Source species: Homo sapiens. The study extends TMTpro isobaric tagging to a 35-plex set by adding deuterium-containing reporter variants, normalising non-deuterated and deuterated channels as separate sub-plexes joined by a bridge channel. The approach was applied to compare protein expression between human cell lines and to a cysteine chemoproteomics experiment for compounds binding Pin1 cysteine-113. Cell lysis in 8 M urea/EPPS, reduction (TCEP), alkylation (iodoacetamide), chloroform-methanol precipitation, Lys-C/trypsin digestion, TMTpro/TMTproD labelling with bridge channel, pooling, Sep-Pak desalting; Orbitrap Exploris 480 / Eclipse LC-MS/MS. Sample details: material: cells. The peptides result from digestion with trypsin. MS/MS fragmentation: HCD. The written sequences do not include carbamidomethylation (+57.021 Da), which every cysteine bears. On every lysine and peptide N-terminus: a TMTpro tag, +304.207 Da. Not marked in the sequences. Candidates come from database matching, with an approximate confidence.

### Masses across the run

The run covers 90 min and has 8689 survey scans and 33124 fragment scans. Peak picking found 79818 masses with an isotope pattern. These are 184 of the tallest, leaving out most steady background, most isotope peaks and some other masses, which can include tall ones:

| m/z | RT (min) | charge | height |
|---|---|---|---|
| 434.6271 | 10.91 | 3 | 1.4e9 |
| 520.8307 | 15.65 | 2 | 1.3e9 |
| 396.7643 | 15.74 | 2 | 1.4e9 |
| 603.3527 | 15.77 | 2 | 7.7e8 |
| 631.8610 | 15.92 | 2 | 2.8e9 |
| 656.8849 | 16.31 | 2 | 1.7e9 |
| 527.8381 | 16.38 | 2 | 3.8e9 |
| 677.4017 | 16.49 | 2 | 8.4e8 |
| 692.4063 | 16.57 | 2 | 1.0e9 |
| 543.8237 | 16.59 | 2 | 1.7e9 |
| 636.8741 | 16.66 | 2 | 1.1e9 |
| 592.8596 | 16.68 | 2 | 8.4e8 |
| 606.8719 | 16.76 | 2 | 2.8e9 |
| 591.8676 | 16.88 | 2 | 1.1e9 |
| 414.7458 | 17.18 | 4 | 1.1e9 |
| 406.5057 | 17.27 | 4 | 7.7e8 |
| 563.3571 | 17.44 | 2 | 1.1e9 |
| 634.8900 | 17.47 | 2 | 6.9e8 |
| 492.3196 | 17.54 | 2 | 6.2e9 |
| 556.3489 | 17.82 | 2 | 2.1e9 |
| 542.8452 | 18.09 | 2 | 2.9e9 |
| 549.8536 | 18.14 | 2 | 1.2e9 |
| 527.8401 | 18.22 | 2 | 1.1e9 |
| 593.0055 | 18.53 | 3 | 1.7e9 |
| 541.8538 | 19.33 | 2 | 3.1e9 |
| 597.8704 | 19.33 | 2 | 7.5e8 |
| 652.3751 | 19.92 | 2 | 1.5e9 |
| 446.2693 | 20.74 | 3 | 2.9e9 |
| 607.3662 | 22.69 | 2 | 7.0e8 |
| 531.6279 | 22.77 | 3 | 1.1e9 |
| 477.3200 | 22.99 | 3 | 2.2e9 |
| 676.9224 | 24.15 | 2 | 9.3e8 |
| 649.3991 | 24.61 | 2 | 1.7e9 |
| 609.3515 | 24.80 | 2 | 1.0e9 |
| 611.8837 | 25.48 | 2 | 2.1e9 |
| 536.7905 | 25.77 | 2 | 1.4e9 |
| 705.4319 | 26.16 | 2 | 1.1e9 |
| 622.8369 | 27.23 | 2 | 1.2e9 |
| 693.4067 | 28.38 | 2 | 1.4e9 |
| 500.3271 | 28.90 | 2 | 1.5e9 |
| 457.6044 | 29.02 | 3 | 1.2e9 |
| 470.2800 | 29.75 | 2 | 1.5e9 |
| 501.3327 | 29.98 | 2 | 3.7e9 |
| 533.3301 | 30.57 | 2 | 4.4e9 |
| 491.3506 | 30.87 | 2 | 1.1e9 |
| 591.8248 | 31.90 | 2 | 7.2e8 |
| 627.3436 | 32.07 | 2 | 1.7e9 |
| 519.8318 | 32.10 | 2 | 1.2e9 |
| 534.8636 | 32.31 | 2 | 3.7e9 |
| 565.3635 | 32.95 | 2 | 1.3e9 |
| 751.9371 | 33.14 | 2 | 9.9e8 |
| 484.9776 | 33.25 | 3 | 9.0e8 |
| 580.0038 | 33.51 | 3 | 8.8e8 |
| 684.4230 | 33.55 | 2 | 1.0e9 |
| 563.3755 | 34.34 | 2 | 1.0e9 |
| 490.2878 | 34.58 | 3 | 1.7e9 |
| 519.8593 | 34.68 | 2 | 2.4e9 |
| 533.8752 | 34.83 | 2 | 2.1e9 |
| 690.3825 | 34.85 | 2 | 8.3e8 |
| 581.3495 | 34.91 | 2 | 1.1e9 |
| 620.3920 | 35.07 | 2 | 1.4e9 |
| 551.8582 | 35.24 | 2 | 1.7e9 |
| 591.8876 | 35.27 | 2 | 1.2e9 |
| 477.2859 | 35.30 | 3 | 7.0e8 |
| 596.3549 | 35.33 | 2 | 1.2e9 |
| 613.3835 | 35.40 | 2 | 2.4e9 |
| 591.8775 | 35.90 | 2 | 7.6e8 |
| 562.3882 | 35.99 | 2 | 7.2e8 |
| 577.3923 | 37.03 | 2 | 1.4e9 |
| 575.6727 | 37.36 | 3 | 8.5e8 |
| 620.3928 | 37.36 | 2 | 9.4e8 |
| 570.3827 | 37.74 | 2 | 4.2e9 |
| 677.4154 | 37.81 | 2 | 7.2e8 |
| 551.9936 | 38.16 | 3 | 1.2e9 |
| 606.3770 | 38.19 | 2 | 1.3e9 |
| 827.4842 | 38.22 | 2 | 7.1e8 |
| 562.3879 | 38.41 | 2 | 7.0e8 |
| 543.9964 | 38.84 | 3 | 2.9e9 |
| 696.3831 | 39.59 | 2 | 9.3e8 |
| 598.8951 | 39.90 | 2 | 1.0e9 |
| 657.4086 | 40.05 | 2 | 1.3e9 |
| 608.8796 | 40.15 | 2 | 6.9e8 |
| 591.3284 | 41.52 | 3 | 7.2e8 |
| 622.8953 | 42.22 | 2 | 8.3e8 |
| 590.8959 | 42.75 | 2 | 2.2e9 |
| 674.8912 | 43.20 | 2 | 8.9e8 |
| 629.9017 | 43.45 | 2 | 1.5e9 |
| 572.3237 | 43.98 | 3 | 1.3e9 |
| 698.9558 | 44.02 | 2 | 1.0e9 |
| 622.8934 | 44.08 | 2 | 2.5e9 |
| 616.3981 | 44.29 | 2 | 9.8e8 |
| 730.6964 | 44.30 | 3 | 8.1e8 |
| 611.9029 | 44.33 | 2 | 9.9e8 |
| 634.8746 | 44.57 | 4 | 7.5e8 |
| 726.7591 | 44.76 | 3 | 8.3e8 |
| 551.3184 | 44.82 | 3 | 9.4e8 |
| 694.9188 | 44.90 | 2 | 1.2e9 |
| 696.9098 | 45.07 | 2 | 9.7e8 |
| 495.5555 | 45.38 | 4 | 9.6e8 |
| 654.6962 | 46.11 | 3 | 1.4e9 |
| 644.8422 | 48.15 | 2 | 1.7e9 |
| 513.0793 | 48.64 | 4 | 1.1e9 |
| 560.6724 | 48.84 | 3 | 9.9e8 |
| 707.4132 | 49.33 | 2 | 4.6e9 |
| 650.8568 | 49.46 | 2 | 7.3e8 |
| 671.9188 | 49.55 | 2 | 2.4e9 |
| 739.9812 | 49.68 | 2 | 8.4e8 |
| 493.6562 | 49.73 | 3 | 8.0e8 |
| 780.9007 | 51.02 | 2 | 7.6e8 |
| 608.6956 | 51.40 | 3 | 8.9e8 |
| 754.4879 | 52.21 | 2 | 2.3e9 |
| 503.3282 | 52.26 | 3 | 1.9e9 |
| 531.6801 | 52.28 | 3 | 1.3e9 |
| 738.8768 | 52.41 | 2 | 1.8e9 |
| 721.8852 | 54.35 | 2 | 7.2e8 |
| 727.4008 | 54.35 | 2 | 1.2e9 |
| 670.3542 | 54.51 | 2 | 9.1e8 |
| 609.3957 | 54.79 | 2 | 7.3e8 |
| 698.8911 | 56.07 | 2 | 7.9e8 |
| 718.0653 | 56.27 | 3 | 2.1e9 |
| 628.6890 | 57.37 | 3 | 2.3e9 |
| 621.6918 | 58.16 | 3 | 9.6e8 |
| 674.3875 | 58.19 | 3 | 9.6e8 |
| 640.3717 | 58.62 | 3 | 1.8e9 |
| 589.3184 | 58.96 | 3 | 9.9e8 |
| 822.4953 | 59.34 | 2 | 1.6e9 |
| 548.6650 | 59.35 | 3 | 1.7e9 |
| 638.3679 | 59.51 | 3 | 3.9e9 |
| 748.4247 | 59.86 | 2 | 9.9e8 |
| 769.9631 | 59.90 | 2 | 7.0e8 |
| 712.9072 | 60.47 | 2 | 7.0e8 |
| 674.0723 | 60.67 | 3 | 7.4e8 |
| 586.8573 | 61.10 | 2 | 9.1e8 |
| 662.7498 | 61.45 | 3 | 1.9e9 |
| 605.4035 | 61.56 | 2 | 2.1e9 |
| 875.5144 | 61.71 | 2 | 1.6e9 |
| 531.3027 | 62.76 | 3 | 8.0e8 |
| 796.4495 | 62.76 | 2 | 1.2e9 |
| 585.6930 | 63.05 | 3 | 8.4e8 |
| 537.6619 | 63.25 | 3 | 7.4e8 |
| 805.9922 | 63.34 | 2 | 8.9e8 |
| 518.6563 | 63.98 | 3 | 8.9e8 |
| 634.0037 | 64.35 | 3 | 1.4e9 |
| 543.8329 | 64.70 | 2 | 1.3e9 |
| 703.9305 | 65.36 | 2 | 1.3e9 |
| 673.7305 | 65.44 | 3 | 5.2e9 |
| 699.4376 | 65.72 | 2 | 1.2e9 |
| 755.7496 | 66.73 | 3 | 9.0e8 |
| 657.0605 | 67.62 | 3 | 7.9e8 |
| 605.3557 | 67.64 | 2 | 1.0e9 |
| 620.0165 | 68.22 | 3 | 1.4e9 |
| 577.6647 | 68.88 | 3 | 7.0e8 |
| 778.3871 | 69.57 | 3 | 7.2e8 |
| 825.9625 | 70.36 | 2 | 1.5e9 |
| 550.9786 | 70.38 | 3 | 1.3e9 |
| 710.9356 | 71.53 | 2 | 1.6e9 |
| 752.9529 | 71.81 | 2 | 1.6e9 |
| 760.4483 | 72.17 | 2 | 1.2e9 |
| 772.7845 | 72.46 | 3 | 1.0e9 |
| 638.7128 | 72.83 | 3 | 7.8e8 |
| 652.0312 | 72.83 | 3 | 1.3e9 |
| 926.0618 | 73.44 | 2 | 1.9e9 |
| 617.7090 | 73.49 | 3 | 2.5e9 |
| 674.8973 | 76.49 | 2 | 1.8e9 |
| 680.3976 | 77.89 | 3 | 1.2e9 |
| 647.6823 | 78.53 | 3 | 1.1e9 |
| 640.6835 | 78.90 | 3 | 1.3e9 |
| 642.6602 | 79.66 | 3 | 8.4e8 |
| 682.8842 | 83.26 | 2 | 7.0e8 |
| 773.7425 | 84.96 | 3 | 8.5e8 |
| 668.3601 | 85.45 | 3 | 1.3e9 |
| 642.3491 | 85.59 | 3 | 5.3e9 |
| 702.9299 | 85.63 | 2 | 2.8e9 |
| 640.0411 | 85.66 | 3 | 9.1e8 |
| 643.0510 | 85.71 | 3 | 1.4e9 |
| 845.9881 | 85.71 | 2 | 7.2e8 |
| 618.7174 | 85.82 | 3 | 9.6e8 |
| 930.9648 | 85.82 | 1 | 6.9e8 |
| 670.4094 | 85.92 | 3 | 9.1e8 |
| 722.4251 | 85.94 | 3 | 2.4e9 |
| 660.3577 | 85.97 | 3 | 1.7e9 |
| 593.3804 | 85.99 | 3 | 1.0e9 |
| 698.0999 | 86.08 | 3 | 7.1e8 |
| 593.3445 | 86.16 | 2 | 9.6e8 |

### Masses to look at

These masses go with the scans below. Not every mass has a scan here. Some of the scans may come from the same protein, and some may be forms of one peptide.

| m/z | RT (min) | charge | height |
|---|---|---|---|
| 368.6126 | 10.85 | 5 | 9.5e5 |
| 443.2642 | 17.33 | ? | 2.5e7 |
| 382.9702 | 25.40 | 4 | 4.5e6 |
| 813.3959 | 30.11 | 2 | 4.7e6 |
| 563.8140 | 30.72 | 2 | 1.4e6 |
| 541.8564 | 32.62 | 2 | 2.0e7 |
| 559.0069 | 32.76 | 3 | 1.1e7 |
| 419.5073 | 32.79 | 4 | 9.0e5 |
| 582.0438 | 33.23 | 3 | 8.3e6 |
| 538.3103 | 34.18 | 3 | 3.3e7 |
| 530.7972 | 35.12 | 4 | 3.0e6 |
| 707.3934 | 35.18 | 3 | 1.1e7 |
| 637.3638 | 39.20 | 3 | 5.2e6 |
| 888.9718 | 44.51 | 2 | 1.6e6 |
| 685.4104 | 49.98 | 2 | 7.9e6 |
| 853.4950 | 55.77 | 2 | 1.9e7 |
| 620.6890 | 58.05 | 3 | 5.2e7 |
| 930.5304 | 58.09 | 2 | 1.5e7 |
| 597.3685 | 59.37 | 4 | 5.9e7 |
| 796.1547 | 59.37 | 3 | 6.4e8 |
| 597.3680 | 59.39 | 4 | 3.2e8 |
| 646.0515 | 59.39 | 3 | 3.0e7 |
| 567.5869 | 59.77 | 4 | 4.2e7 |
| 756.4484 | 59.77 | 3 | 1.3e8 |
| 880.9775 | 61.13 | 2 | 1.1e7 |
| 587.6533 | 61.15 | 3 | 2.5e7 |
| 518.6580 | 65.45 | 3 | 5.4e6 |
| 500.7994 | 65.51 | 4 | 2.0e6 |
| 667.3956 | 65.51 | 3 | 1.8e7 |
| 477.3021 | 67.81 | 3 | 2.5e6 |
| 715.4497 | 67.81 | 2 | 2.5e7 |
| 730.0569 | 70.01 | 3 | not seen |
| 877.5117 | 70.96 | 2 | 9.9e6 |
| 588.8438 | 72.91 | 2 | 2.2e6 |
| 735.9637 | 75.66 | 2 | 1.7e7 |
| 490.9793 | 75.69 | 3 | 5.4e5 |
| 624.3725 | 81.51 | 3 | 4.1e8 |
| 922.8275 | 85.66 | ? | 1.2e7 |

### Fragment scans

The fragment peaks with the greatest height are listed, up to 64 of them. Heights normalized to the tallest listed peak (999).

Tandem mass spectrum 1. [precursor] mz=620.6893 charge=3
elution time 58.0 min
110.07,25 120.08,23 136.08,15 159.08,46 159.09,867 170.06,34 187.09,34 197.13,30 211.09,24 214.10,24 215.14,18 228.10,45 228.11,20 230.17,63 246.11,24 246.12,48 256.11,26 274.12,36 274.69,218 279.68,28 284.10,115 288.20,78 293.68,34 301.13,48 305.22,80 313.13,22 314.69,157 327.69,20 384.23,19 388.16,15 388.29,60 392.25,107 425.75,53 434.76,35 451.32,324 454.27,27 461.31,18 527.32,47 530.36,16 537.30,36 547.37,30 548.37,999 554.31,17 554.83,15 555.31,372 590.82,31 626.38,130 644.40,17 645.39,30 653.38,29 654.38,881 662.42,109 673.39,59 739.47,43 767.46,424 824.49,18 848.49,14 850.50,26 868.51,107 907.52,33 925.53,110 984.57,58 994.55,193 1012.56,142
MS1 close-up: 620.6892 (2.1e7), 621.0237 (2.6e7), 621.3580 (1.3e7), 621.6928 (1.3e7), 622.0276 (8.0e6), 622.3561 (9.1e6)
Assigned peaks: 451.32 is y1 +K, 548.37 is y2 +P, 274.69 is y2++, 662.42 is y3 +N, 848.49 is y4 +W, 653.38 is y9++, 392.25 is b1 +S, 555.31 is b2 +Y, 654.38 is b3 +V, 767.46 is b4 +I, 868.51 is b5 +T, 925.53 is b6 +G, 1012.56 is b7 +S, 530.36 is y2-H2O, 644.40 is y3-H2O, 645.39 is y3-NH3, 537.30 is b2-H2O, 850.50 is b5-H2O, 907.52 is b6-H2O, 994.55 is b7-H2O, 527.32 is a2, 626.38 is a3, 739.47 is a4, 984.57 is a7, 159.08 is int(TG), 197.13 is int(IT-H2O), 215.14 is int(IT), 228.10 is int(TGS-H2O), 246.11 is int(TGS), 246.12 is int(SW-CO), 256.11 is int(SW-H2O), 274.12 is int(SW), 301.13 is int(WN), 388.16 is int(SWN), 136.08 is Y immonium, 159.09 is W immonium, 305.22 is cleaved tag
Proposed sequence: SYVITGSWNPK
Match confidence: 0.99
Source protein: Rab GTPase-activating protein 1 (RABGAP1, Q9Y3P9)

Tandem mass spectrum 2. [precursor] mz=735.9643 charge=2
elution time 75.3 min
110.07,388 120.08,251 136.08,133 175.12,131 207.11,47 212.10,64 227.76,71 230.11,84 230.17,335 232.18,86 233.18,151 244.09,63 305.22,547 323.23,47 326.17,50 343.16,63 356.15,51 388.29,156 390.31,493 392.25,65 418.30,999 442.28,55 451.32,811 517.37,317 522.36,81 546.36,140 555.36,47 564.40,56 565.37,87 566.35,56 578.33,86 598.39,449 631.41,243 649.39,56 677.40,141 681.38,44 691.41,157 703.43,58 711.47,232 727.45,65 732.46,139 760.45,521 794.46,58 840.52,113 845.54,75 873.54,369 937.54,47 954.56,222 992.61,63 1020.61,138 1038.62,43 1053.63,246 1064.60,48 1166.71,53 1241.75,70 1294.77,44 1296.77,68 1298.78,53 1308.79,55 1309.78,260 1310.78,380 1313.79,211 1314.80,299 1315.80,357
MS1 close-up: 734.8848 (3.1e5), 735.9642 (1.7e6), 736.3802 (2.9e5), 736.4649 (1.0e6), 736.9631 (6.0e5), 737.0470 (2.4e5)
Assigned peaks: 451.32 is y1 +K, 598.39 is y2 +F, 711.47 is y3 +L, 840.52 is y4 +E, 954.56 is y5 +N, 1053.63 is y6 +V, 418.30 is b1 +I, 517.37 is b2 +V, 631.41 is b3 +N, 760.45 is b4 +E, 873.54 is b5 +L, 1020.61 is b6 +F, 937.54 is y5-NH3, 390.31 is a1, 732.46 is a4, 845.54 is a5, 992.61 is a6, 727.45 is parent-NH3++, 244.09 is int(NE), 343.16 is int(VNE), 120.08 is F immonium, 305.22 is cleaved tag
Proposed sequence: IVNELFK
Match confidence: 0.99
Source protein: UBX domain-containing protein 2B (UBXN2B, Q14CS0)

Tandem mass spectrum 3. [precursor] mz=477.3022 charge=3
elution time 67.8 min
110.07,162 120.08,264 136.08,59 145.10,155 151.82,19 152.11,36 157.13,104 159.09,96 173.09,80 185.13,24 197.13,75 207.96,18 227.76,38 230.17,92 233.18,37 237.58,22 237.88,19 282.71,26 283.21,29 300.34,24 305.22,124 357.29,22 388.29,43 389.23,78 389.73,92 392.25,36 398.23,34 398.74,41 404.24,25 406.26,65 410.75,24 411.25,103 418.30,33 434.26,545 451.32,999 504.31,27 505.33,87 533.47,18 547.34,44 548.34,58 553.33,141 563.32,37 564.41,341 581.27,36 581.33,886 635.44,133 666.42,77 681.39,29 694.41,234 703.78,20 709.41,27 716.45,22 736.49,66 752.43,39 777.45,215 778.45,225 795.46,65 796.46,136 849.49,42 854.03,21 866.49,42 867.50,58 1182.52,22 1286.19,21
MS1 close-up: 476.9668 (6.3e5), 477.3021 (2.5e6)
Assigned peaks: 451.32 is y1 +K, 564.41 is y2 +L, 282.71 is y2++, 635.44 is y3 +A, 736.49 is y4 +T, 434.26 is b1 +E, 581.33 is b2 +F, 694.41 is b3 +L, 795.46 is b4 +T, 866.49 is b5 +A, 563.32 is b2-H2O, 777.45 is b4-H2O, 406.26 is a1, 553.33 is a2, 666.42 is a3, 145.10 is int(TA-CO), 157.13 is int(AL-CO), 173.09 is int(TA), 185.13 is int(AL), 120.08 is F immonium, 305.22 is cleaved tag
Proposed sequence: EFLTALK
Match confidence: 0.99
Source protein: DNA-directed RNA polymerase III subunit RPC9 (CRCP, O75575)

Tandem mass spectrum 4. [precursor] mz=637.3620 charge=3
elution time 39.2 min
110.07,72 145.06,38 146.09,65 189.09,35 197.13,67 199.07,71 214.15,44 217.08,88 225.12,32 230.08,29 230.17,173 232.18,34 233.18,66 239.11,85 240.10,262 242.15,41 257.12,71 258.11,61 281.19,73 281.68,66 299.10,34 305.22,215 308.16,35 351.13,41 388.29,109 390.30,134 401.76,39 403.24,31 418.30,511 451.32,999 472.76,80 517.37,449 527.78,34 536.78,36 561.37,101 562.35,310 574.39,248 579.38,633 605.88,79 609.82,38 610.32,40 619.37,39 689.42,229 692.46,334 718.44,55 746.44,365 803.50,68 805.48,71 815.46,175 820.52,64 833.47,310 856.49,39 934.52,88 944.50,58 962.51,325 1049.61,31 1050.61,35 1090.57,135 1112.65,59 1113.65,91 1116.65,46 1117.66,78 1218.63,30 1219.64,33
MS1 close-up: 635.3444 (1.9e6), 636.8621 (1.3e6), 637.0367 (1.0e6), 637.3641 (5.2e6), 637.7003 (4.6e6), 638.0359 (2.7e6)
Assigned peaks: 451.32 is y1 +K, 579.38 is y2 +Q, 692.46 is y3 +L, 820.52 is y4 +Q, 418.30 is b1 +I, 517.37 is b2 +V, 574.39 is b3 +G, 689.42 is b4 +N(deam), 746.44 is b5 +G, 833.47 is b6 +S, 962.51 is b7 +E, 1090.57 is b8 +Q, 1218.63 is b9 +Q, 561.37 is y2-H2O, 562.35 is y2-NH3, 281.68 is y2-NH3++, 803.50 is y4-NH3, 815.46 is b6-H2O, 944.50 is b7-H2O, 390.30 is a1, 718.44 is a5, 805.48 is a6, 934.52 is a7, 145.06 is int(GS), 189.09 is int(SE-CO), 199.07 is int(SE-H2O), 214.15 is int(QL-CO), 217.08 is int(SE), 230.08 is int(GN(deam)G), 240.10 is int(EQ-H2O), 242.15 is int(QL), 257.12 is int(QQ), 258.11 is int(EQ), 305.22 is cleaved tag, 1219.64 is b9 13C
Proposed sequence: IVGN(deam)GSEQQLQK
Match confidence: 0.90
Source protein: Rab GTPase-activating protein 1 (RABGAP1, Q9Y3P9)

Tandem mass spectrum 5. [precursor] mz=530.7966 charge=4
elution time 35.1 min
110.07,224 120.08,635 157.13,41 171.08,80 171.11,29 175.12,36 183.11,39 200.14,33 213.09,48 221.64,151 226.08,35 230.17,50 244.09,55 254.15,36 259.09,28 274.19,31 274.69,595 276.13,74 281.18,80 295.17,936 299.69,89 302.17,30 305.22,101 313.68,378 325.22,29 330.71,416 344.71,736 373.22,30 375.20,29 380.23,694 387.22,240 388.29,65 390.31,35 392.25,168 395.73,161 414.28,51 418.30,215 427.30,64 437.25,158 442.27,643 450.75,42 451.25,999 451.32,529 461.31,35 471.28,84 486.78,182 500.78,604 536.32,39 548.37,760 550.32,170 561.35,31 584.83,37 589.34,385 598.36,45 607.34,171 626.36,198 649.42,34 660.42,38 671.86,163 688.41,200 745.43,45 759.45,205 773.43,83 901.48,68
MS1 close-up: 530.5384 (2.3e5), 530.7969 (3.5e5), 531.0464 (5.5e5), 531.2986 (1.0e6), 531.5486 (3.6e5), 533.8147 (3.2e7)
Assigned peaks: 451.32 is y1 +K, 548.37 is y2 +P, 274.69 is y2++, 649.42 is y3 +T, 325.22 is y3++, 392.25 is b1 +S, 626.36 is b3 +PH, 313.68 is b3++, 773.43 is b4 +F, 387.22 is b4++, 901.48 is b5 +Q, 451.25 is b5++, 500.78 is b6++ +V, 550.32 is b7++ +V, 607.34 is b8++ +N, 671.86 is b9++ +E, 461.31 is a2, 598.36 is a3, 745.43 is a4, 226.08 is int(NE-H2O), 244.09 is int(NE), 259.09 is int(EE), 276.13 is int(FQ), 375.20 is int(FQV), 110.07 is H immonium, 120.08 is F immonium, 305.22 is cleaved tag
Proposed sequence: SPHFQVVNEETPK
Match confidence: 0.99
Source protein: Rab GTPase-activating protein 1 (RABGAP1, Q9Y3P9)

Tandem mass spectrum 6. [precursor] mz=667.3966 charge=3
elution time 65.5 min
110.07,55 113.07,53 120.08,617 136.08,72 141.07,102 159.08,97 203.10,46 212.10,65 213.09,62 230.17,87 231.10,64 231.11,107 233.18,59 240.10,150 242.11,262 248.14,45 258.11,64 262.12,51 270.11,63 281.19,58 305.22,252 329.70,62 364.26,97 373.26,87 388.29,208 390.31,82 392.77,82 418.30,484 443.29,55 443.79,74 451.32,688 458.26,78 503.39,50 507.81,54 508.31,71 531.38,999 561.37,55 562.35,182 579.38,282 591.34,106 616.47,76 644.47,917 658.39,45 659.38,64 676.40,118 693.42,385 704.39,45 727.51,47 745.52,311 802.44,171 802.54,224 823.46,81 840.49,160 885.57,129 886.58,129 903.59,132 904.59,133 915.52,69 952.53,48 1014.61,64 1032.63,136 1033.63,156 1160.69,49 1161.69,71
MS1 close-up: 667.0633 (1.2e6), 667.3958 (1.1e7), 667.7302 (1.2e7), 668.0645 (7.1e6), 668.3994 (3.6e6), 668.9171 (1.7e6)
Assigned peaks: 451.32 is y1 +K, 579.38 is y2 +Q, 693.42 is y3 +N, 840.49 is y4 +F, 418.30 is b1 +L, 531.38 is b2 +L, 644.47 is b3 +I, 745.52 is b4 +T, 802.54 is b5 +G, 903.59 is b6 +T, 1032.63 is b7 +E, 1160.69 is b8 +Q, 561.37 is y2-H2O, 562.35 is y2-NH3, 676.40 is y3-NH3, 823.46 is y4-NH3, 727.51 is b4-H2O, 885.57 is b6-H2O, 390.31 is a1, 503.39 is a2, 616.47 is a3, 141.07 is int(TG-H2O), 159.08 is int(TG), 203.10 is int(TE-CO), 213.09 is int(TE-H2O), 231.10 is int(TE), 240.10 is int(EQ-H2O), 258.11 is int(EQ), 262.12 is int(FN), 120.08 is F immonium, 305.22 is cleaved tag, 886.58 is b6-H2O 13C, 904.59 is b6 13C, 1033.63 is b7 13C
Proposed sequence: LLITGTEQFNQK
Match confidence: 0.99
Source protein: Golgi-specific brefeldin A-resistance guanine nucleotide exchange factor 1 (GBF1, Q92538)

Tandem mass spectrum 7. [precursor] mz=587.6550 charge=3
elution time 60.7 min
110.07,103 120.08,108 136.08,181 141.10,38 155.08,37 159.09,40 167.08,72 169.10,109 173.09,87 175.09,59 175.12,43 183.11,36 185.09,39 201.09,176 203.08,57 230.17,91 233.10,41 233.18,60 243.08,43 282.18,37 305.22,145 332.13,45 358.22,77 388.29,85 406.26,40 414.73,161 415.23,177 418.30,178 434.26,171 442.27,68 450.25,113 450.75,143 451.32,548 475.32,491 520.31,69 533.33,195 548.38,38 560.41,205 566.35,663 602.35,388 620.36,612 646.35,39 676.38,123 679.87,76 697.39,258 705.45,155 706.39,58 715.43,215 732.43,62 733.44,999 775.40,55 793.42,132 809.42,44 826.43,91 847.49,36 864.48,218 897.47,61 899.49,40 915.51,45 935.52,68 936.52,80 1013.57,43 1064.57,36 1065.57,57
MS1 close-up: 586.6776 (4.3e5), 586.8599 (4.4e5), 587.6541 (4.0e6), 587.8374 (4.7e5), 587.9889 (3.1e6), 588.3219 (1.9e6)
Assigned peaks: 451.32 is y1 +K, 566.35 is y2 +D, 697.39 is y3 +M, 826.43 is y4 +E, 897.47 is y5 +A, 434.26 is b1 +E, 533.33 is b2 +V, 620.36 is b3 +S, 733.44 is b4 +L, 864.48 is b5 +M, 935.52 is b6 +A, 1064.57 is b7 +E, 602.35 is b3-H2O, 715.43 is b4-H2O, 406.26 is a1, 705.45 is a4, 173.09 is int(AE-CO), 175.09 is int(MA-CO), 201.09 is int(AE), 203.08 is int(MA), 332.13 is int(MAE), 305.22 is cleaved tag, 936.52 is b6 13C
Proposed sequence: EVSLMAEMDK
Match confidence: 0.99
Source protein: SPATS2-like protein (SPATS2L, Q9NUQ6)

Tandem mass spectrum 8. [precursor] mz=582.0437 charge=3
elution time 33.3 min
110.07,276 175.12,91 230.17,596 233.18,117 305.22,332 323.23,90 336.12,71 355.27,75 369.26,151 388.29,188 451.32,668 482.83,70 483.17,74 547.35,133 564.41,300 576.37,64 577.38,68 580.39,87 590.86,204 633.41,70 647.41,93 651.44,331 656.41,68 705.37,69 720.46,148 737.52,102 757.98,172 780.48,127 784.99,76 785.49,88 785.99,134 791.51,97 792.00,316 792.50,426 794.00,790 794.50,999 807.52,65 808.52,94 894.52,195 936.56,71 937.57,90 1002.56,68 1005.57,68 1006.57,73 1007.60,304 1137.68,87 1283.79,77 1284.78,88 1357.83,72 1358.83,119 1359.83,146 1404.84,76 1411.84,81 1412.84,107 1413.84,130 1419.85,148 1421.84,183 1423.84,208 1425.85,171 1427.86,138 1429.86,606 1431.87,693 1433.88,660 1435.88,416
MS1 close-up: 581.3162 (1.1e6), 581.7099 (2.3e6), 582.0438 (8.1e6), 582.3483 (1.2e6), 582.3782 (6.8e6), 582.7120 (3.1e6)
Assigned peaks: 451.32 is y1 +K, 564.41 is y2 +L, 651.44 is y3 +S, 780.48 is y4 +E, 894.52 is y5 +N, 1007.60 is y6 +L, 737.52 is b1 +K, 369.26 is b1++, 482.83 is b3++ +LN, 547.35 is b4++ +E, 590.86 is b5++ +S, 647.41 is b6++ +L, 305.22 is cleaved tag
Proposed sequence: KLNESLK
Match confidence: 0.99
Source protein: Protein CIP2A (CIP2A, Q8TCG1)

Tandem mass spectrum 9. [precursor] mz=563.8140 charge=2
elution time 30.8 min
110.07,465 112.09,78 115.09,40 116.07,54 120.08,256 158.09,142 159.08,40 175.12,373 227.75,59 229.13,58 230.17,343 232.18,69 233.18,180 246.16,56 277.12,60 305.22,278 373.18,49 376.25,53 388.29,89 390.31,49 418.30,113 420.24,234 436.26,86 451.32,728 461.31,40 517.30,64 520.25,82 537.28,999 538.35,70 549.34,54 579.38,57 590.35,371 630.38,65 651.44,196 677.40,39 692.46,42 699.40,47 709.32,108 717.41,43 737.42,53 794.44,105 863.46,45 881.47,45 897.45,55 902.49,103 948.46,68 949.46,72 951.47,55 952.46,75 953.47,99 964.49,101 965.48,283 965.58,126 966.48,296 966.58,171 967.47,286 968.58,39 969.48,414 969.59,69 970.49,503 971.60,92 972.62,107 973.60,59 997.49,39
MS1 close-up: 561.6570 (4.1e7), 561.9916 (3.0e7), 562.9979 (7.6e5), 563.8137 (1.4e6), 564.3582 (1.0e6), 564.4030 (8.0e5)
Assigned peaks: 175.12 is y1 +R, 246.16 is y2 +A, 537.28 is y5 +FGS, 709.32 is y7 +GD, 418.30 is b1 +L, 590.35 is b3 +GD, 737.42 is b4 +F, 794.44 is b5 +G, 881.47 is b6 +S, 158.09 is y1-NH3, 229.13 is y2-NH3, 373.18 is y4-NH3, 520.25 is y5-NH3, 863.46 is b6-H2O, 390.31 is a1, 112.09 is R-NH3 immonium, 120.08 is F immonium, 305.22 is cleaved tag
Proposed sequence: LGDFGSAR
Match confidence: 0.99
Source protein: Serine/threonine-protein kinase Nek3 (NEK3, P51956)

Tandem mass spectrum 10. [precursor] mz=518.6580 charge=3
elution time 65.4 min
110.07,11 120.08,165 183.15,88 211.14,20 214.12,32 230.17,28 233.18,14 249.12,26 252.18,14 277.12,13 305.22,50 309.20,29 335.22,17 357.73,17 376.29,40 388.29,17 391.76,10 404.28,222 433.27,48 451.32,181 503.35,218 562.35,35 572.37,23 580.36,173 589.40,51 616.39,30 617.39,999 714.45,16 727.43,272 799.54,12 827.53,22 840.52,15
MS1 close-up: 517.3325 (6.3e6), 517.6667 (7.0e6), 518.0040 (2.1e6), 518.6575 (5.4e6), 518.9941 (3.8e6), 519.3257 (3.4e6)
Assigned peaks: 451.32 is y1 +K, 580.36 is y2 +E, 727.43 is y3 +F, 840.52 is y4 +L, 404.28 is b1 +V, 503.35 is b2 +V, 617.39 is b3 +N, 714.45 is b4 +P, 827.53 is b5 +L, 562.35 is y2-H2O, 376.29 is a1, 589.40 is a3, 799.54 is a5, 183.15 is int(PL-CO), 211.14 is int(PL), 214.12 is int(VN), 249.12 is int(FE-CO), 277.12 is int(FE), 120.08 is F immonium, 305.22 is cleaved tag
Proposed sequence: VVNPLFEK
Match confidence: 0.99
Source protein: Large ribosomal subunit protein eL8 (RPL7A, P62424)

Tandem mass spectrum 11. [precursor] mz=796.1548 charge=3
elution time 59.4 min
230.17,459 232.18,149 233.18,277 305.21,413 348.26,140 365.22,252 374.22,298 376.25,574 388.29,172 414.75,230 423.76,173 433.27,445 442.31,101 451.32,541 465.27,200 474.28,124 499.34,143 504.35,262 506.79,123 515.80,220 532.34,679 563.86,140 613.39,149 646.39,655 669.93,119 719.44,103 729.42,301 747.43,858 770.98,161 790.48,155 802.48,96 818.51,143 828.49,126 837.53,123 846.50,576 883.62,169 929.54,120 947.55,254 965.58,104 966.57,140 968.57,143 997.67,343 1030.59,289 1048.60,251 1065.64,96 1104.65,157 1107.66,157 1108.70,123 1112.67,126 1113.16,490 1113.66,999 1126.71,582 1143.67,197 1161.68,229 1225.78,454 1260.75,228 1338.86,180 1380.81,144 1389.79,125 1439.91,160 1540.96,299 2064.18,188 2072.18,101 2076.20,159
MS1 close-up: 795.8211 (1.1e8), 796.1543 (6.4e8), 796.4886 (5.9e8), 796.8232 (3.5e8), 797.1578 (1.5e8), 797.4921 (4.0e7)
Assigned peaks: 451.32 is y1 +K, 883.62 is y2 +K, 442.31 is y2++, 997.67 is y3 +N, 499.34 is y3++, 1126.71 is y4 +E, 563.86 is y4++, 1225.78 is y5 +V, 613.39 is y5++, 1338.86 is y6 +L, 669.93 is y6++, 1439.91 is y7 +T, 1540.96 is y8 +T, 770.98 is y8++, 376.25 is b1 +A, 433.27 is b2 +G, 532.34 is b3 +V, 646.39 is b4 +N, 747.43 is b5 +T, 846.50 is b6 +V, 947.55 is b7 +T, 1048.60 is b8 +T, 1161.68 is b9 +L, 1260.75 is b10 +V, 1389.79 is b11 +E, 968.57 is b13++ +NK, 1108.70 is y4-H2O, 729.42 is b5-H2O, 828.49 is b6-H2O, 929.54 is b7-H2O, 1030.59 is b8-H2O, 1143.67 is b9-H2O, 348.26 is a1, 504.35 is a3, 719.44 is a5, 818.51 is a6, 790.48 is parent-NH3+++, 305.21 is cleaved tag
Proposed sequence: AGVNTVTTLVENKK
Match confidence: 0.99
Source protein: Large ribosomal subunit protein eL8 (RPL7A, P62424)

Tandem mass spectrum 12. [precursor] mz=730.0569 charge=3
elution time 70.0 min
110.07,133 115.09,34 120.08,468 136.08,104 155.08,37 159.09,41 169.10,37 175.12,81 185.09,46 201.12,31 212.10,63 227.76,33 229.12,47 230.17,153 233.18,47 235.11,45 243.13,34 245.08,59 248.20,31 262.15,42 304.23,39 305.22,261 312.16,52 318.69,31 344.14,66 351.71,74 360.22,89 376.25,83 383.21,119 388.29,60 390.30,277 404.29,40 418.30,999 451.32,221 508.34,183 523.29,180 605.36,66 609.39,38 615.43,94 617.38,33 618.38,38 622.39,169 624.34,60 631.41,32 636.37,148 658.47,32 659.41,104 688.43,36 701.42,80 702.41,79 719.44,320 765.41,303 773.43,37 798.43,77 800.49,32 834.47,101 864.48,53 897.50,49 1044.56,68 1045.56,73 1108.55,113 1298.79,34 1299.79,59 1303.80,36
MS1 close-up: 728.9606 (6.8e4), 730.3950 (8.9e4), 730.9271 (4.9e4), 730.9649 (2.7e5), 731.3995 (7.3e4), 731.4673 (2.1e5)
Assigned peaks: 451.32 is y1 +K, 508.34 is y2 +G, 622.39 is y3 +N, 719.44 is y4 +P, 360.22 is y4++, 834.47 is y5 +D, 376.25 is b1 +A, 523.29 is b2 +M(ox), 636.37 is b3 +I, 765.41 is b4 +E, 864.48 is b5 +V, 1108.55 is b7 +ED, 605.36 is y3-NH3, 702.41 is y4-NH3, 351.71 is y4-NH3++, 701.42 is b4-CH4SO, 800.49 is b5-CH4SO, 1044.56 is b7-CH4SO, 312.16 is int(VDP), 344.14 is int(VED), 120.08 is F immonium, 305.22 is cleaved tag, 1045.56 is b7-CH4SO 13C
Proposed sequence: AM(ox)IEVEDFVDPNGK
Match confidence: 0.99
Source protein: Golgi-specific brefeldin A-resistance guanine nucleotide exchange factor 1 (GBF1, Q92538)

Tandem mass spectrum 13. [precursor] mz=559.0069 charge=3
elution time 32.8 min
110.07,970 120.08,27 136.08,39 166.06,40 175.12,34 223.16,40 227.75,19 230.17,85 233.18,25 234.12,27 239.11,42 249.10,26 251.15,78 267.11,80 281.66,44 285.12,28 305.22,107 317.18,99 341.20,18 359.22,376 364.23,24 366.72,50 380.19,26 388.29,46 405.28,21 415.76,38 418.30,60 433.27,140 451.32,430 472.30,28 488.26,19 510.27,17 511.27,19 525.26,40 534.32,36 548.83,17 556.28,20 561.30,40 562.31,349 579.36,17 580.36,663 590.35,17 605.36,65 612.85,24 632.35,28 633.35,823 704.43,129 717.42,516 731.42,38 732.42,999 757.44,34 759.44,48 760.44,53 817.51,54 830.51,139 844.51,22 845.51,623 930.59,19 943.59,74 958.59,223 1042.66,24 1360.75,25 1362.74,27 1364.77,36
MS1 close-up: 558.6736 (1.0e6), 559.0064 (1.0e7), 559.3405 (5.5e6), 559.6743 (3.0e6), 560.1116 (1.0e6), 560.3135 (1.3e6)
Assigned peaks: 451.32 is y1 +K, 580.36 is y2 +E, 717.42 is y3 +H, 359.22 is y3++, 830.51 is y4 +L, 415.76 is y4++, 943.59 is y5 +L, 472.30 is y5++, 1042.66 is y6 +V, 433.27 is b1 +Q, 562.31 is b2 +E, 633.35 is b3 +A, 732.42 is b4 +V, 845.51 is b5 +L, 958.59 is b6 +L, 612.85 is b8++ +HE, 405.28 is a1, 534.32 is a2, 605.36 is a3, 704.43 is a4, 817.51 is a5, 930.59 is a6, 223.16 is int(LH-CO), 239.11 is int(HE-CO), 249.10 is int(HE-H2O), 251.15 is int(LH), 267.11 is int(HE), 364.23 is int(LLH), 380.19 is int(LHE), 110.07 is H immonium, 305.22 is cleaved tag
Proposed sequence: QEAVLLHEK
Match confidence: 0.99
Source protein: Intraflagellar transport protein 74 homolog (IFT74, Q96LB3)

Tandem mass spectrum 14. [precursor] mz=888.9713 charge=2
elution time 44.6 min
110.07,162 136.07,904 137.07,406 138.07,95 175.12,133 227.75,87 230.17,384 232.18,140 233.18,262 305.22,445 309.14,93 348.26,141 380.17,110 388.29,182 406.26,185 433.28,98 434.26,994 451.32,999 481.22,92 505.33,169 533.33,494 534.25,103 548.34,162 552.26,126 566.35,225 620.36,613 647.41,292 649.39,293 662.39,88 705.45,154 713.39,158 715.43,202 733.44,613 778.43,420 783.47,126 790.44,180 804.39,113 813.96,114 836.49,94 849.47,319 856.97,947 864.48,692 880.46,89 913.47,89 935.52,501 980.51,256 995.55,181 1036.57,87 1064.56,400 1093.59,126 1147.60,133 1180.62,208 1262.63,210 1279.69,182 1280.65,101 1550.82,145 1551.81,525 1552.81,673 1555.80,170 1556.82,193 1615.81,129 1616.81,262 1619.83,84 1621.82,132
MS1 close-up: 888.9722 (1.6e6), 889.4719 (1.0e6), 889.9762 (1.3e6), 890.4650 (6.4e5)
Relative to scan 7, this peptide measures about 15.98 Da heavier. Recurring here: that scan's b2, b3, b4, b5, b6, b7, y1 and y2. Shifted by that mass: that scan's y3 to 713.39, y5 to 913.47.
Assigned peaks: 451.32 is y1 +K, 566.35 is y2 +D, 713.39 is y3 +M(ox), 913.47 is y5 +AE, 434.26 is b1 +E, 533.33 is b2 +V, 620.36 is b3 +S, 733.44 is b4 +L, 864.48 is b5 +M, 935.52 is b6 +A, 1064.56 is b7 +E, 548.34 is y2-H2O, 649.39 is y3-CH4SO, 778.43 is y4-CH4SO, 849.47 is y5-CH4SO, 980.51 is y6-CH4SO, 1093.59 is y7-CH4SO, 1180.62 is y8-CH4SO, 1279.69 is y9-CH4SO, 715.43 is b4-H2O, 1147.60 is b8-CH4SO, 1262.63 is b9-CH4SO, 406.26 is a1, 505.33 is a2, 705.45 is a4, 836.49 is a5, 1036.57 is a7, 856.97 is parent-CH4SO++, 880.46 is parent-NH3++, 305.22 is cleaved tag
Proposed sequence: EVSLMAEM(ox)DK
Match confidence: 0.99
Source protein: SPATS2-like protein (SPATS2L, Q9NUQ6)

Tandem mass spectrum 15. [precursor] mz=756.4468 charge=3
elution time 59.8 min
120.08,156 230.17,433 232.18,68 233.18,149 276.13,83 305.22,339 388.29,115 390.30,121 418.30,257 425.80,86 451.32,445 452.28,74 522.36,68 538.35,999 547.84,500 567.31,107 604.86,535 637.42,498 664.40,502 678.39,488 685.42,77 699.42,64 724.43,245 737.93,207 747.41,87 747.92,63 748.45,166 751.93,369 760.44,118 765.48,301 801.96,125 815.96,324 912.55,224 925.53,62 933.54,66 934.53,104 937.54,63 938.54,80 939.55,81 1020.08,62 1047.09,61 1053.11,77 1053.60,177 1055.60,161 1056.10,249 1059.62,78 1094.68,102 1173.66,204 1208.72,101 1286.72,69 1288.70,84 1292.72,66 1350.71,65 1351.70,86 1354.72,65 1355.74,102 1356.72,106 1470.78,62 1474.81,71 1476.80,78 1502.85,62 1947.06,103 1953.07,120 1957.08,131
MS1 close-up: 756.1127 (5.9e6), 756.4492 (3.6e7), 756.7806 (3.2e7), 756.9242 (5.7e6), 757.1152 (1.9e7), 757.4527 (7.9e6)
Assigned peaks: 451.32 is y1 +K, 538.35 is y2 +S, 637.42 is y3 +V, 765.48 is y4 +Q, 912.55 is y5 +F, 1059.62 is y6 +F, 1173.66 is y7 +N, 1288.70 is y8 +D, 925.53 is y10++ +KE, 418.30 is b1 +I, 425.80 is b2++ +K, 1094.68 is b4 +ED, 547.84 is b4++, 1208.72 is b5 +N, 604.86 is b5++, 678.39 is b6++ +F, 1502.85 is b7 +F, 751.93 is b7++, 815.96 is b8++ +Q, 748.45 is y4-NH3, 390.30 is a1, 276.13 is int(FQ), 120.08 is F immonium, 305.22 is cleaved tag
Proposed sequence: IKEDNFFQVSK
Match confidence: 0.99
Source protein: Riboflavin kinase (RFK, Q969G6)

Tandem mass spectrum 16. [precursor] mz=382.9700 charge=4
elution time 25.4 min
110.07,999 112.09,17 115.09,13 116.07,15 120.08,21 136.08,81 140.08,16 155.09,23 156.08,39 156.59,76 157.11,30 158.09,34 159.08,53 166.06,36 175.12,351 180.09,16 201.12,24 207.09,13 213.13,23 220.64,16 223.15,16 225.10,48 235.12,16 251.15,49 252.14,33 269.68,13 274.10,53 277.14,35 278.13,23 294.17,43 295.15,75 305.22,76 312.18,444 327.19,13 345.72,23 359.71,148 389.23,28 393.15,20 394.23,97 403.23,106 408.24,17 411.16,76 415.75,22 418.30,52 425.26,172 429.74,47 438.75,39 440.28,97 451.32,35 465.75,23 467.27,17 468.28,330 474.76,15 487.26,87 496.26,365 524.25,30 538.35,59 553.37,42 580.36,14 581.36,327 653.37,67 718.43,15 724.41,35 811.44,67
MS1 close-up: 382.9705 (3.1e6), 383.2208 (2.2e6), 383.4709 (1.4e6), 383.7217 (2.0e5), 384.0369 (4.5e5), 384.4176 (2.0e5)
Assigned peaks: 175.12 is y1 +R, 312.18 is y2 +H, 156.59 is y2++, 425.26 is y3 +I, 213.13 is y3++, 538.35 is y4 +I, 269.68 is y4++, 653.37 is y5 +D, 327.19 is y5++, 724.41 is y6 +A, 811.44 is y7 +S, 474.76 is y8++ +H, 468.28 is b1 +Y, 581.36 is b2 +I, 718.43 is b3 +H, 359.71 is b3++, 403.23 is b4++ +S, 438.75 is b5++ +A, 496.26 is b6++ +D, 157.11 is y1-H2O, 158.09 is y1-NH3, 294.17 is y2-H2O, 295.15 is y2-NH3, 408.24 is y3-NH3, 465.75 is y8-H2O++, 394.23 is b4-H2O++, 429.74 is b5-H2O++, 487.26 is b6-H2O++, 440.28 is a1, 553.37 is a2, 159.08 is int(SA), 207.09 is int(HS-H2O), 223.15 is int(IH-CO), 225.10 is int(HS), 251.15 is int(IH), 274.10 is int(SAD), 411.16 is int(HSAD), 110.07 is H immonium, 112.09 is R-NH3 immonium, 136.08 is Y immonium, 305.22 is cleaved tag
Proposed sequence: YIHSADIIHR
Match confidence: 0.99
Source protein: Mitogen-activated protein kinase 14 (MAPK14, Q16539)

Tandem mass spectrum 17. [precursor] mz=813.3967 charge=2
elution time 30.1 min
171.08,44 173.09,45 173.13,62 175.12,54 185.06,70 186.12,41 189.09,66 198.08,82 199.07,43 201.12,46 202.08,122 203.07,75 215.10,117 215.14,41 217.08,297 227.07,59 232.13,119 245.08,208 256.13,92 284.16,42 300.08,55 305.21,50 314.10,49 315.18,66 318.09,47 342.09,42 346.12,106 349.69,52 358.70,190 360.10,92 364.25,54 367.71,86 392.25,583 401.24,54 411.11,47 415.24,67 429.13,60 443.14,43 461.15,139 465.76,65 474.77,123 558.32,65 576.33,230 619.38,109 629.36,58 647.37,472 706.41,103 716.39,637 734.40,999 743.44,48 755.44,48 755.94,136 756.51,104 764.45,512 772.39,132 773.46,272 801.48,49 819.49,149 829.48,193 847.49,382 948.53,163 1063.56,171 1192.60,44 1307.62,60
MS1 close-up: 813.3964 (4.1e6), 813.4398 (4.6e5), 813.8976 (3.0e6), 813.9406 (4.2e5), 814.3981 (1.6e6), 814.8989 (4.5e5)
Assigned peaks: 232.13 is y2 +NV, 392.25 is b1 +S, 576.33 is b3 +PS, 647.37 is b4 +A, 734.40 is b5 +S, 847.49 is b6 +I, 948.53 is b7 +T, 1063.56 is b8 +D, 1192.60 is b9 +E, 1307.62 is b10 +D, 215.10 is y2-NH3, 558.32 is b3-H2O, 629.36 is b4-H2O, 716.39 is b5-H2O, 829.48 is b6-H2O, 364.25 is a1, 619.38 is a4, 706.41 is a5, 819.49 is a6, 173.13 is int(SI-CO), 185.06 is int(DS-H2O), 189.09 is int(TD-CO), 199.07 is int(TD-H2O), 201.12 is int(SI), 202.08 is int(SN), 203.07 is int(DS), 215.14 is int(IT), 217.08 is int(TD), 227.07 is int(DE-H2O), 245.08 is int(DE), 256.13 is int(PSA), 342.09 is int(DED-H2O), 346.12 is int(TDE), 360.10 is int(DED), 461.15 is int(TDED), 305.21 is cleaved tag
Proposed sequence: SPSASITDEDSNV
Match confidence: 0.99
Source protein: Liprin-beta-1 (PPFIBP1, Q86W92)

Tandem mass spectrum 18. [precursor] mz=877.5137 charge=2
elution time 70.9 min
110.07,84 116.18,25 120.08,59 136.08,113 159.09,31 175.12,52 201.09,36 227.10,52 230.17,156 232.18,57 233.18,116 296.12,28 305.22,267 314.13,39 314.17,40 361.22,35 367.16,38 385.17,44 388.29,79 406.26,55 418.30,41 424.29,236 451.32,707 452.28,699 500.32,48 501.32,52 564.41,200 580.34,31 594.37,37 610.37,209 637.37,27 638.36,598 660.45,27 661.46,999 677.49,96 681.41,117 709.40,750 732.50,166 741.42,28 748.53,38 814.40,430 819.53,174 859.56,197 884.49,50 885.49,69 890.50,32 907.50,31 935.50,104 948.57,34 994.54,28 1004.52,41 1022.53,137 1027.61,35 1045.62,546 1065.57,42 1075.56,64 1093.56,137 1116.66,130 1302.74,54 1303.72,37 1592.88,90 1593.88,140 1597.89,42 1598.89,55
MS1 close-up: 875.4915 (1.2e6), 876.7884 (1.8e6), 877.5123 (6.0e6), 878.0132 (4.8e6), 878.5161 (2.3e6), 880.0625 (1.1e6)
Assigned peaks: 451.32 is y1 +K, 564.41 is y2 +L, 661.46 is y3 +P, 732.50 is y4 +A, 819.53 is y5 +S, 948.57 is y6 +E, 1045.62 is y7 +P, 1116.66 is y8 +A, 1302.74 is y9 +W, 452.28 is b1 +F, 638.36 is b2 +W, 709.40 is b3 +A, 935.50 is b5 +PE, 1022.53 is b6 +S, 1093.56 is b7 +A, 1027.61 is y7-H2O, 1004.52 is b6-H2O, 1075.56 is b7-H2O, 424.29 is a1, 610.37 is a2, 681.41 is a3, 907.50 is a5, 994.54 is a6, 1065.57 is a7, 227.10 is int(PE), 296.12 is int(PES-H2O), 314.13 is int(PES), 385.17 is int(APES), 120.08 is F immonium, 159.09 is W immonium, 305.22 is cleaved tag
Proposed sequence: FWAPESAPLK
Match confidence: 0.99
Source protein: Cofilin-1 (CFL1, P23528) (or a close relative)

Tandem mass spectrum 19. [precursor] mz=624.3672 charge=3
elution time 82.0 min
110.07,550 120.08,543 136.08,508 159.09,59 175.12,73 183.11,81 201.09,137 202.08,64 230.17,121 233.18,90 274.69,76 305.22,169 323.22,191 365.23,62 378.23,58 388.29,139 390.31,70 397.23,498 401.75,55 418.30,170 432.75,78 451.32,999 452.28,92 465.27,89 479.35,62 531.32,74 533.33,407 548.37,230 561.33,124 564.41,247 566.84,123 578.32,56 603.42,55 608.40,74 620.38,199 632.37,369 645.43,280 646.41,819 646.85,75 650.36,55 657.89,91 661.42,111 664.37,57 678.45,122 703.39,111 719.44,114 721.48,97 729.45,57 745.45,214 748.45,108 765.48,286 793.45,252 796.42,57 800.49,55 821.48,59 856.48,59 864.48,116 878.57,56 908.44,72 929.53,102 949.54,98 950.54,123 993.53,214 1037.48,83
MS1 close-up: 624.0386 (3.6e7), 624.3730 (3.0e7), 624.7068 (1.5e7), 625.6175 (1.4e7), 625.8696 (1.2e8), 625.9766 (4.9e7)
Assigned peaks: 451.32 is y1 +K, 564.41 is y2 +L, 678.45 is y3 +N, 765.48 is y4 +S, 878.57 is y5 +I, 418.30 is b1 +L, 533.33 is b2 +D, 646.41 is b3 +L, 793.45 is b4 +M(ox), 864.48 is b5 +A, 993.53 is b6 +E, 661.42 is y3-NH3, 748.45 is y4-NH3, 531.32 is y7-NH3++, 729.45 is b4-CH4SO, 800.49 is b5-CH4SO, 929.53 is b6-CH4SO, 390.31 is a1, 305.22 is cleaved tag
Proposed sequence: LDLM(ox)AEISNLK
Match confidence: 0.99
Source protein: Liprin-beta-1 (PPFIBP1, Q86W92)

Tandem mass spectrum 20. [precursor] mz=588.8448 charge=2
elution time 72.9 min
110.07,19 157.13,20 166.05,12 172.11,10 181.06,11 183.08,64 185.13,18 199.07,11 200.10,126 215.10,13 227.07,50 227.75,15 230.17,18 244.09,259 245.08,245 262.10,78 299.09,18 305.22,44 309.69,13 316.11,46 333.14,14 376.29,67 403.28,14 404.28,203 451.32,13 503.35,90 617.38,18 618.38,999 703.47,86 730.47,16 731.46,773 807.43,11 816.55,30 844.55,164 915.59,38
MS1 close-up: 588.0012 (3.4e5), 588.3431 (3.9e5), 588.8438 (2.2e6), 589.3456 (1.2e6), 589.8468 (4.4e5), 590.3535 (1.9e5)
Assigned peaks: 262.10 is y2 +QD, 333.14 is y3 +A, 404.28 is b1 +V, 503.35 is b2 +V, 618.38 is b3 +D, 731.46 is b4 +L, 844.55 is b5 +L, 915.59 is b6 +A, 244.09 is y2-H2O, 245.08 is y2-NH3, 316.11 is y3-NH3, 376.29 is a1, 703.47 is a4, 816.55 is a5, 157.13 is int(LA-CO), 172.11 is int(AQ-CO), 185.13 is int(LA), 200.10 is int(AQ), 215.10 is int(VD), 305.22 is cleaved tag
Proposed sequence: VVDLLAQD
Match confidence: 0.99
Source protein: Adenylosuccinate synthetase isozyme 2 (ADSS2, P30520)

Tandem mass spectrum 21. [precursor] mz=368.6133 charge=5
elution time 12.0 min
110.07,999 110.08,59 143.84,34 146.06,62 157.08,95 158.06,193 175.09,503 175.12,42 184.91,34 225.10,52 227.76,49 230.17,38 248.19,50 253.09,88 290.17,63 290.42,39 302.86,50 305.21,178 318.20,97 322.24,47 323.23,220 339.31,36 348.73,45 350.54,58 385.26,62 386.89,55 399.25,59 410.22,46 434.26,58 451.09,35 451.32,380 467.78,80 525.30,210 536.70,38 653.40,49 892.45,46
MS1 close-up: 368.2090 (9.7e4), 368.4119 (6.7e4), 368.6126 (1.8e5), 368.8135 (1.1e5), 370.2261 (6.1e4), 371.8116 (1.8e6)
Assigned peaks: no assignments
Proposed sequence: unidentified

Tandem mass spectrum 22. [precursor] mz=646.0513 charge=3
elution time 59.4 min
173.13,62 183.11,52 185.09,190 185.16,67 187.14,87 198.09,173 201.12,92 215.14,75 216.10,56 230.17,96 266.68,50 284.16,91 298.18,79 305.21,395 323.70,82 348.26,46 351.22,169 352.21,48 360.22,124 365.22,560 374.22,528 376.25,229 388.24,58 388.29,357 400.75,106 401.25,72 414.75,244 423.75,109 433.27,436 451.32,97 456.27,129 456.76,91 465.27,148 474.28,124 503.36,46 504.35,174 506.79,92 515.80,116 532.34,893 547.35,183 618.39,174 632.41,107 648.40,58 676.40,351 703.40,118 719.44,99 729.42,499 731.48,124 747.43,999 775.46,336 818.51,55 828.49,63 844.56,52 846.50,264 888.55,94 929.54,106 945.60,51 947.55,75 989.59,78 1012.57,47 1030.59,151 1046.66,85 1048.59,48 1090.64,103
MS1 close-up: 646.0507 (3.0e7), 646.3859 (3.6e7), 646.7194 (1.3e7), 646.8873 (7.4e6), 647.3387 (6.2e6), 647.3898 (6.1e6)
Assigned peaks: 451.32 is y1 +K, 676.40 is y3 +E(-h2o)N, 775.46 is y4 +V, 388.24 is y4++, 888.55 is y5 +L, 989.59 is y6 +T, 1090.64 is y7 +T, 376.25 is b1 +A, 433.27 is b2 +G, 532.34 is b3 +V, 747.43 is b5 +NT, 846.50 is b6 +V, 947.55 is b7 +T, 1048.59 is b8 +T, 547.35 is y2-H2O, 729.42 is b5-H2O, 828.49 is b6-H2O, 929.54 is b7-H2O, 1030.59 is b8-H2O, 348.26 is a1, 504.35 is a3, 719.44 is a5, 818.51 is a6, 173.13 is int(TV-CO), 183.11 is int(TV-H2O), 187.14 is int(TL-CO), 198.09 is int(NT-H2O), 201.12 is int(TV), 215.14 is int(TL), 216.10 is int(NT), 305.21 is cleaved tag
Proposed sequence: AGVNTVTTLVE(-h2o)NK
Match confidence: 0.45
Next best: something else (0.55)
Source protein: Large ribosomal subunit protein eL8 (RPL7A, P62424), if the peptide is right

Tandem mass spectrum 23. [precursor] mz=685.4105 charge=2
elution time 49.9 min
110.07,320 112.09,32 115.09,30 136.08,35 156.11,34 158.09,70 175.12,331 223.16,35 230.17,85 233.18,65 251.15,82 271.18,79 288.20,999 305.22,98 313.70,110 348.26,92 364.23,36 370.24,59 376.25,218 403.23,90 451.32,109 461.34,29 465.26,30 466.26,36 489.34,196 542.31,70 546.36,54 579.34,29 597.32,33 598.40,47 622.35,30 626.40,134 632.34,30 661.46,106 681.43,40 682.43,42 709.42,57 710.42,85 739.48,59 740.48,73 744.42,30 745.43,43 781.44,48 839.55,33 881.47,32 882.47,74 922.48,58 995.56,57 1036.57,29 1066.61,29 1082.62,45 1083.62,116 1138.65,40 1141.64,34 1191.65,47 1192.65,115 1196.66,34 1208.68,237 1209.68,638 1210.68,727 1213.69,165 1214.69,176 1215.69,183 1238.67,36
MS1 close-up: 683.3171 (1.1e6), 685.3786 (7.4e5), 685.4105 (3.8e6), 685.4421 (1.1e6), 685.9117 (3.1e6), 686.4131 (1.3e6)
Assigned peaks: 175.12 is y1 +R, 288.20 is y2 +L, 403.23 is y3 +D, 744.42 is y6 +LVE, 881.47 is y7 +H, 376.25 is b1 +A, 489.34 is b2 +L, 626.40 is b3 +H, 739.48 is b4 +L, 370.24 is b4++, 1082.62 is b7 +VED, 158.09 is y1-NH3, 271.18 is y2-NH3, 348.26 is a1, 461.34 is a2, 598.40 is a3, 364.23 is int(LHL), 110.07 is H immonium, 112.09 is R-NH3 immonium, 305.22 is cleaved tag
Proposed sequence: ALHLVEDLR
Match confidence: 0.99
Source protein: Liprin-beta-1 (PPFIBP1, Q86W92)

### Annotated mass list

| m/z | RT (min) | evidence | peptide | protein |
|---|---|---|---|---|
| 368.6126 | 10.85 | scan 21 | unlabelled | - |
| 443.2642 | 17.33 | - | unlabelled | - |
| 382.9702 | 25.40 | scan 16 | YIHSADIIHR | MAPK14 |
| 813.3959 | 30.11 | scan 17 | SPSASITDEDSNV | PPFIBP1 |
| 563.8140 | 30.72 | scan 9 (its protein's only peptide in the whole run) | LGDFGSAR | NEK3 (rests on one peptide) |
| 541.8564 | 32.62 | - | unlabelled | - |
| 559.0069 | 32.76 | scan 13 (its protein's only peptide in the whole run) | QEAVLLHEK | IFT74 (rests on one peptide) |
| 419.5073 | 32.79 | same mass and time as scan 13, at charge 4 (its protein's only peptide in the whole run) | QEAVLLHEK | IFT74 (rests on one peptide) |
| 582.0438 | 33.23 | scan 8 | KLNESLK | CIP2A |
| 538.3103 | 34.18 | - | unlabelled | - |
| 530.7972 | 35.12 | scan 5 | SPHFQVVNEETPK | RABGAP1 |
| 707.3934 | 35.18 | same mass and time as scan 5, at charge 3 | SPHFQVVNEETPK | RABGAP1 |
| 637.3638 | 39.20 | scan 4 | IVGN(deam)GSEQQLQK | RABGAP1 |
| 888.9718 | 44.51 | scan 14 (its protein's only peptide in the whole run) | EVSLMAEM(ox)DK | SPATS2L (rests on one peptide) |
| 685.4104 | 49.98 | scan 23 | ALHLVEDLR | PPFIBP1 |
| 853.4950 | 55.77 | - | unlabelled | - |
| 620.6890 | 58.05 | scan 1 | SYVITGSWNPK | RABGAP1 |
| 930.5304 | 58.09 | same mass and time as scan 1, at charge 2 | SYVITGSWNPK | RABGAP1 |
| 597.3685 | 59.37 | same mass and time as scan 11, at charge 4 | AGVNTVTTLVENKK | RPL7A |
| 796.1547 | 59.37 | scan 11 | AGVNTVTTLVENKK | RPL7A |
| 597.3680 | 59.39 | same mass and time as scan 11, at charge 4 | AGVNTVTTLVENKK | RPL7A |
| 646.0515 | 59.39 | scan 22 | AGVNTVTTLVE(-h2o)NK (only a guess) | RPL7A, if the peptide is right |
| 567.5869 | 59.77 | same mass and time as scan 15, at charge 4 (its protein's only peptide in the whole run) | IKEDNFFQVSK | RFK (rests on one peptide) |
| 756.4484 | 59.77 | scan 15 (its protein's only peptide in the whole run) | IKEDNFFQVSK | RFK (rests on one peptide) |
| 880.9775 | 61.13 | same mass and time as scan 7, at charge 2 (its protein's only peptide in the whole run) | EVSLMAEMDK | SPATS2L (rests on one peptide) |
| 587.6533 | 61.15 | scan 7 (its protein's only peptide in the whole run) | EVSLMAEMDK | SPATS2L (rests on one peptide) |
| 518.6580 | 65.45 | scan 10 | VVNPLFEK | RPL7A |
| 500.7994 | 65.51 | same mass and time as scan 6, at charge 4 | LLITGTEQFNQK | GBF1 |
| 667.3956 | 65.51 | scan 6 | LLITGTEQFNQK | GBF1 |
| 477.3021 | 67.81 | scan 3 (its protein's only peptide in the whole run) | EFLTALK | CRCP (rests on one peptide) |
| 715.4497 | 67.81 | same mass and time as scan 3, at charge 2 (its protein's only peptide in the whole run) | EFLTALK | CRCP (rests on one peptide) |
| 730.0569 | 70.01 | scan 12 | AM(ox)IEVEDFVDPNGK | GBF1 |
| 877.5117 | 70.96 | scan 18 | FWAPESAPLK | CFL1 (or a close relative) |
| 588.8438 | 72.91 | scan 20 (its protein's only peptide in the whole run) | VVDLLAQD | ADSS2 (rests on one peptide) |
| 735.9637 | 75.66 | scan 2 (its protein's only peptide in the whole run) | IVNELFK | UBXN2B (rests on one peptide) |
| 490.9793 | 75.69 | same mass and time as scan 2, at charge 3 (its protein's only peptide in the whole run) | IVNELFK | UBXN2B (rests on one peptide) |
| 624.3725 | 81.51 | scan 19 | LDLM(ox)AEISNLK | PPFIBP1 |
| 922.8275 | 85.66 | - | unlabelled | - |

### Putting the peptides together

- Scans 1, 4 and 5: 3 peptides of Rab GTPase-activating protein 1 (RABGAP1, Q9Y3P9). These scans cover residues 51-62 and 378-401 of its 1069 residues.
- Scans 6 and 12: 2 peptides of Golgi-specific brefeldin A-resistance guanine nucleotide exchange factor 1 (GBF1, Q92538). These scans cover residues 703-714 and 1047-1060 of its 1860 residues.
- Scans 10 and 11: 2 peptides of Large ribosomal subunit protein eL8 (RPL7A, P62424). These scans cover residues 27-34 and 138-151 of its 266 residues. Scan 22 may belong here too.
- Scans 17, 19 and 23: 3 peptides of Liprin-beta-1 (PPFIBP1, Q86W92). These scans cover residues 48-56, 170-180 and 999-1011 of its 1011 residues.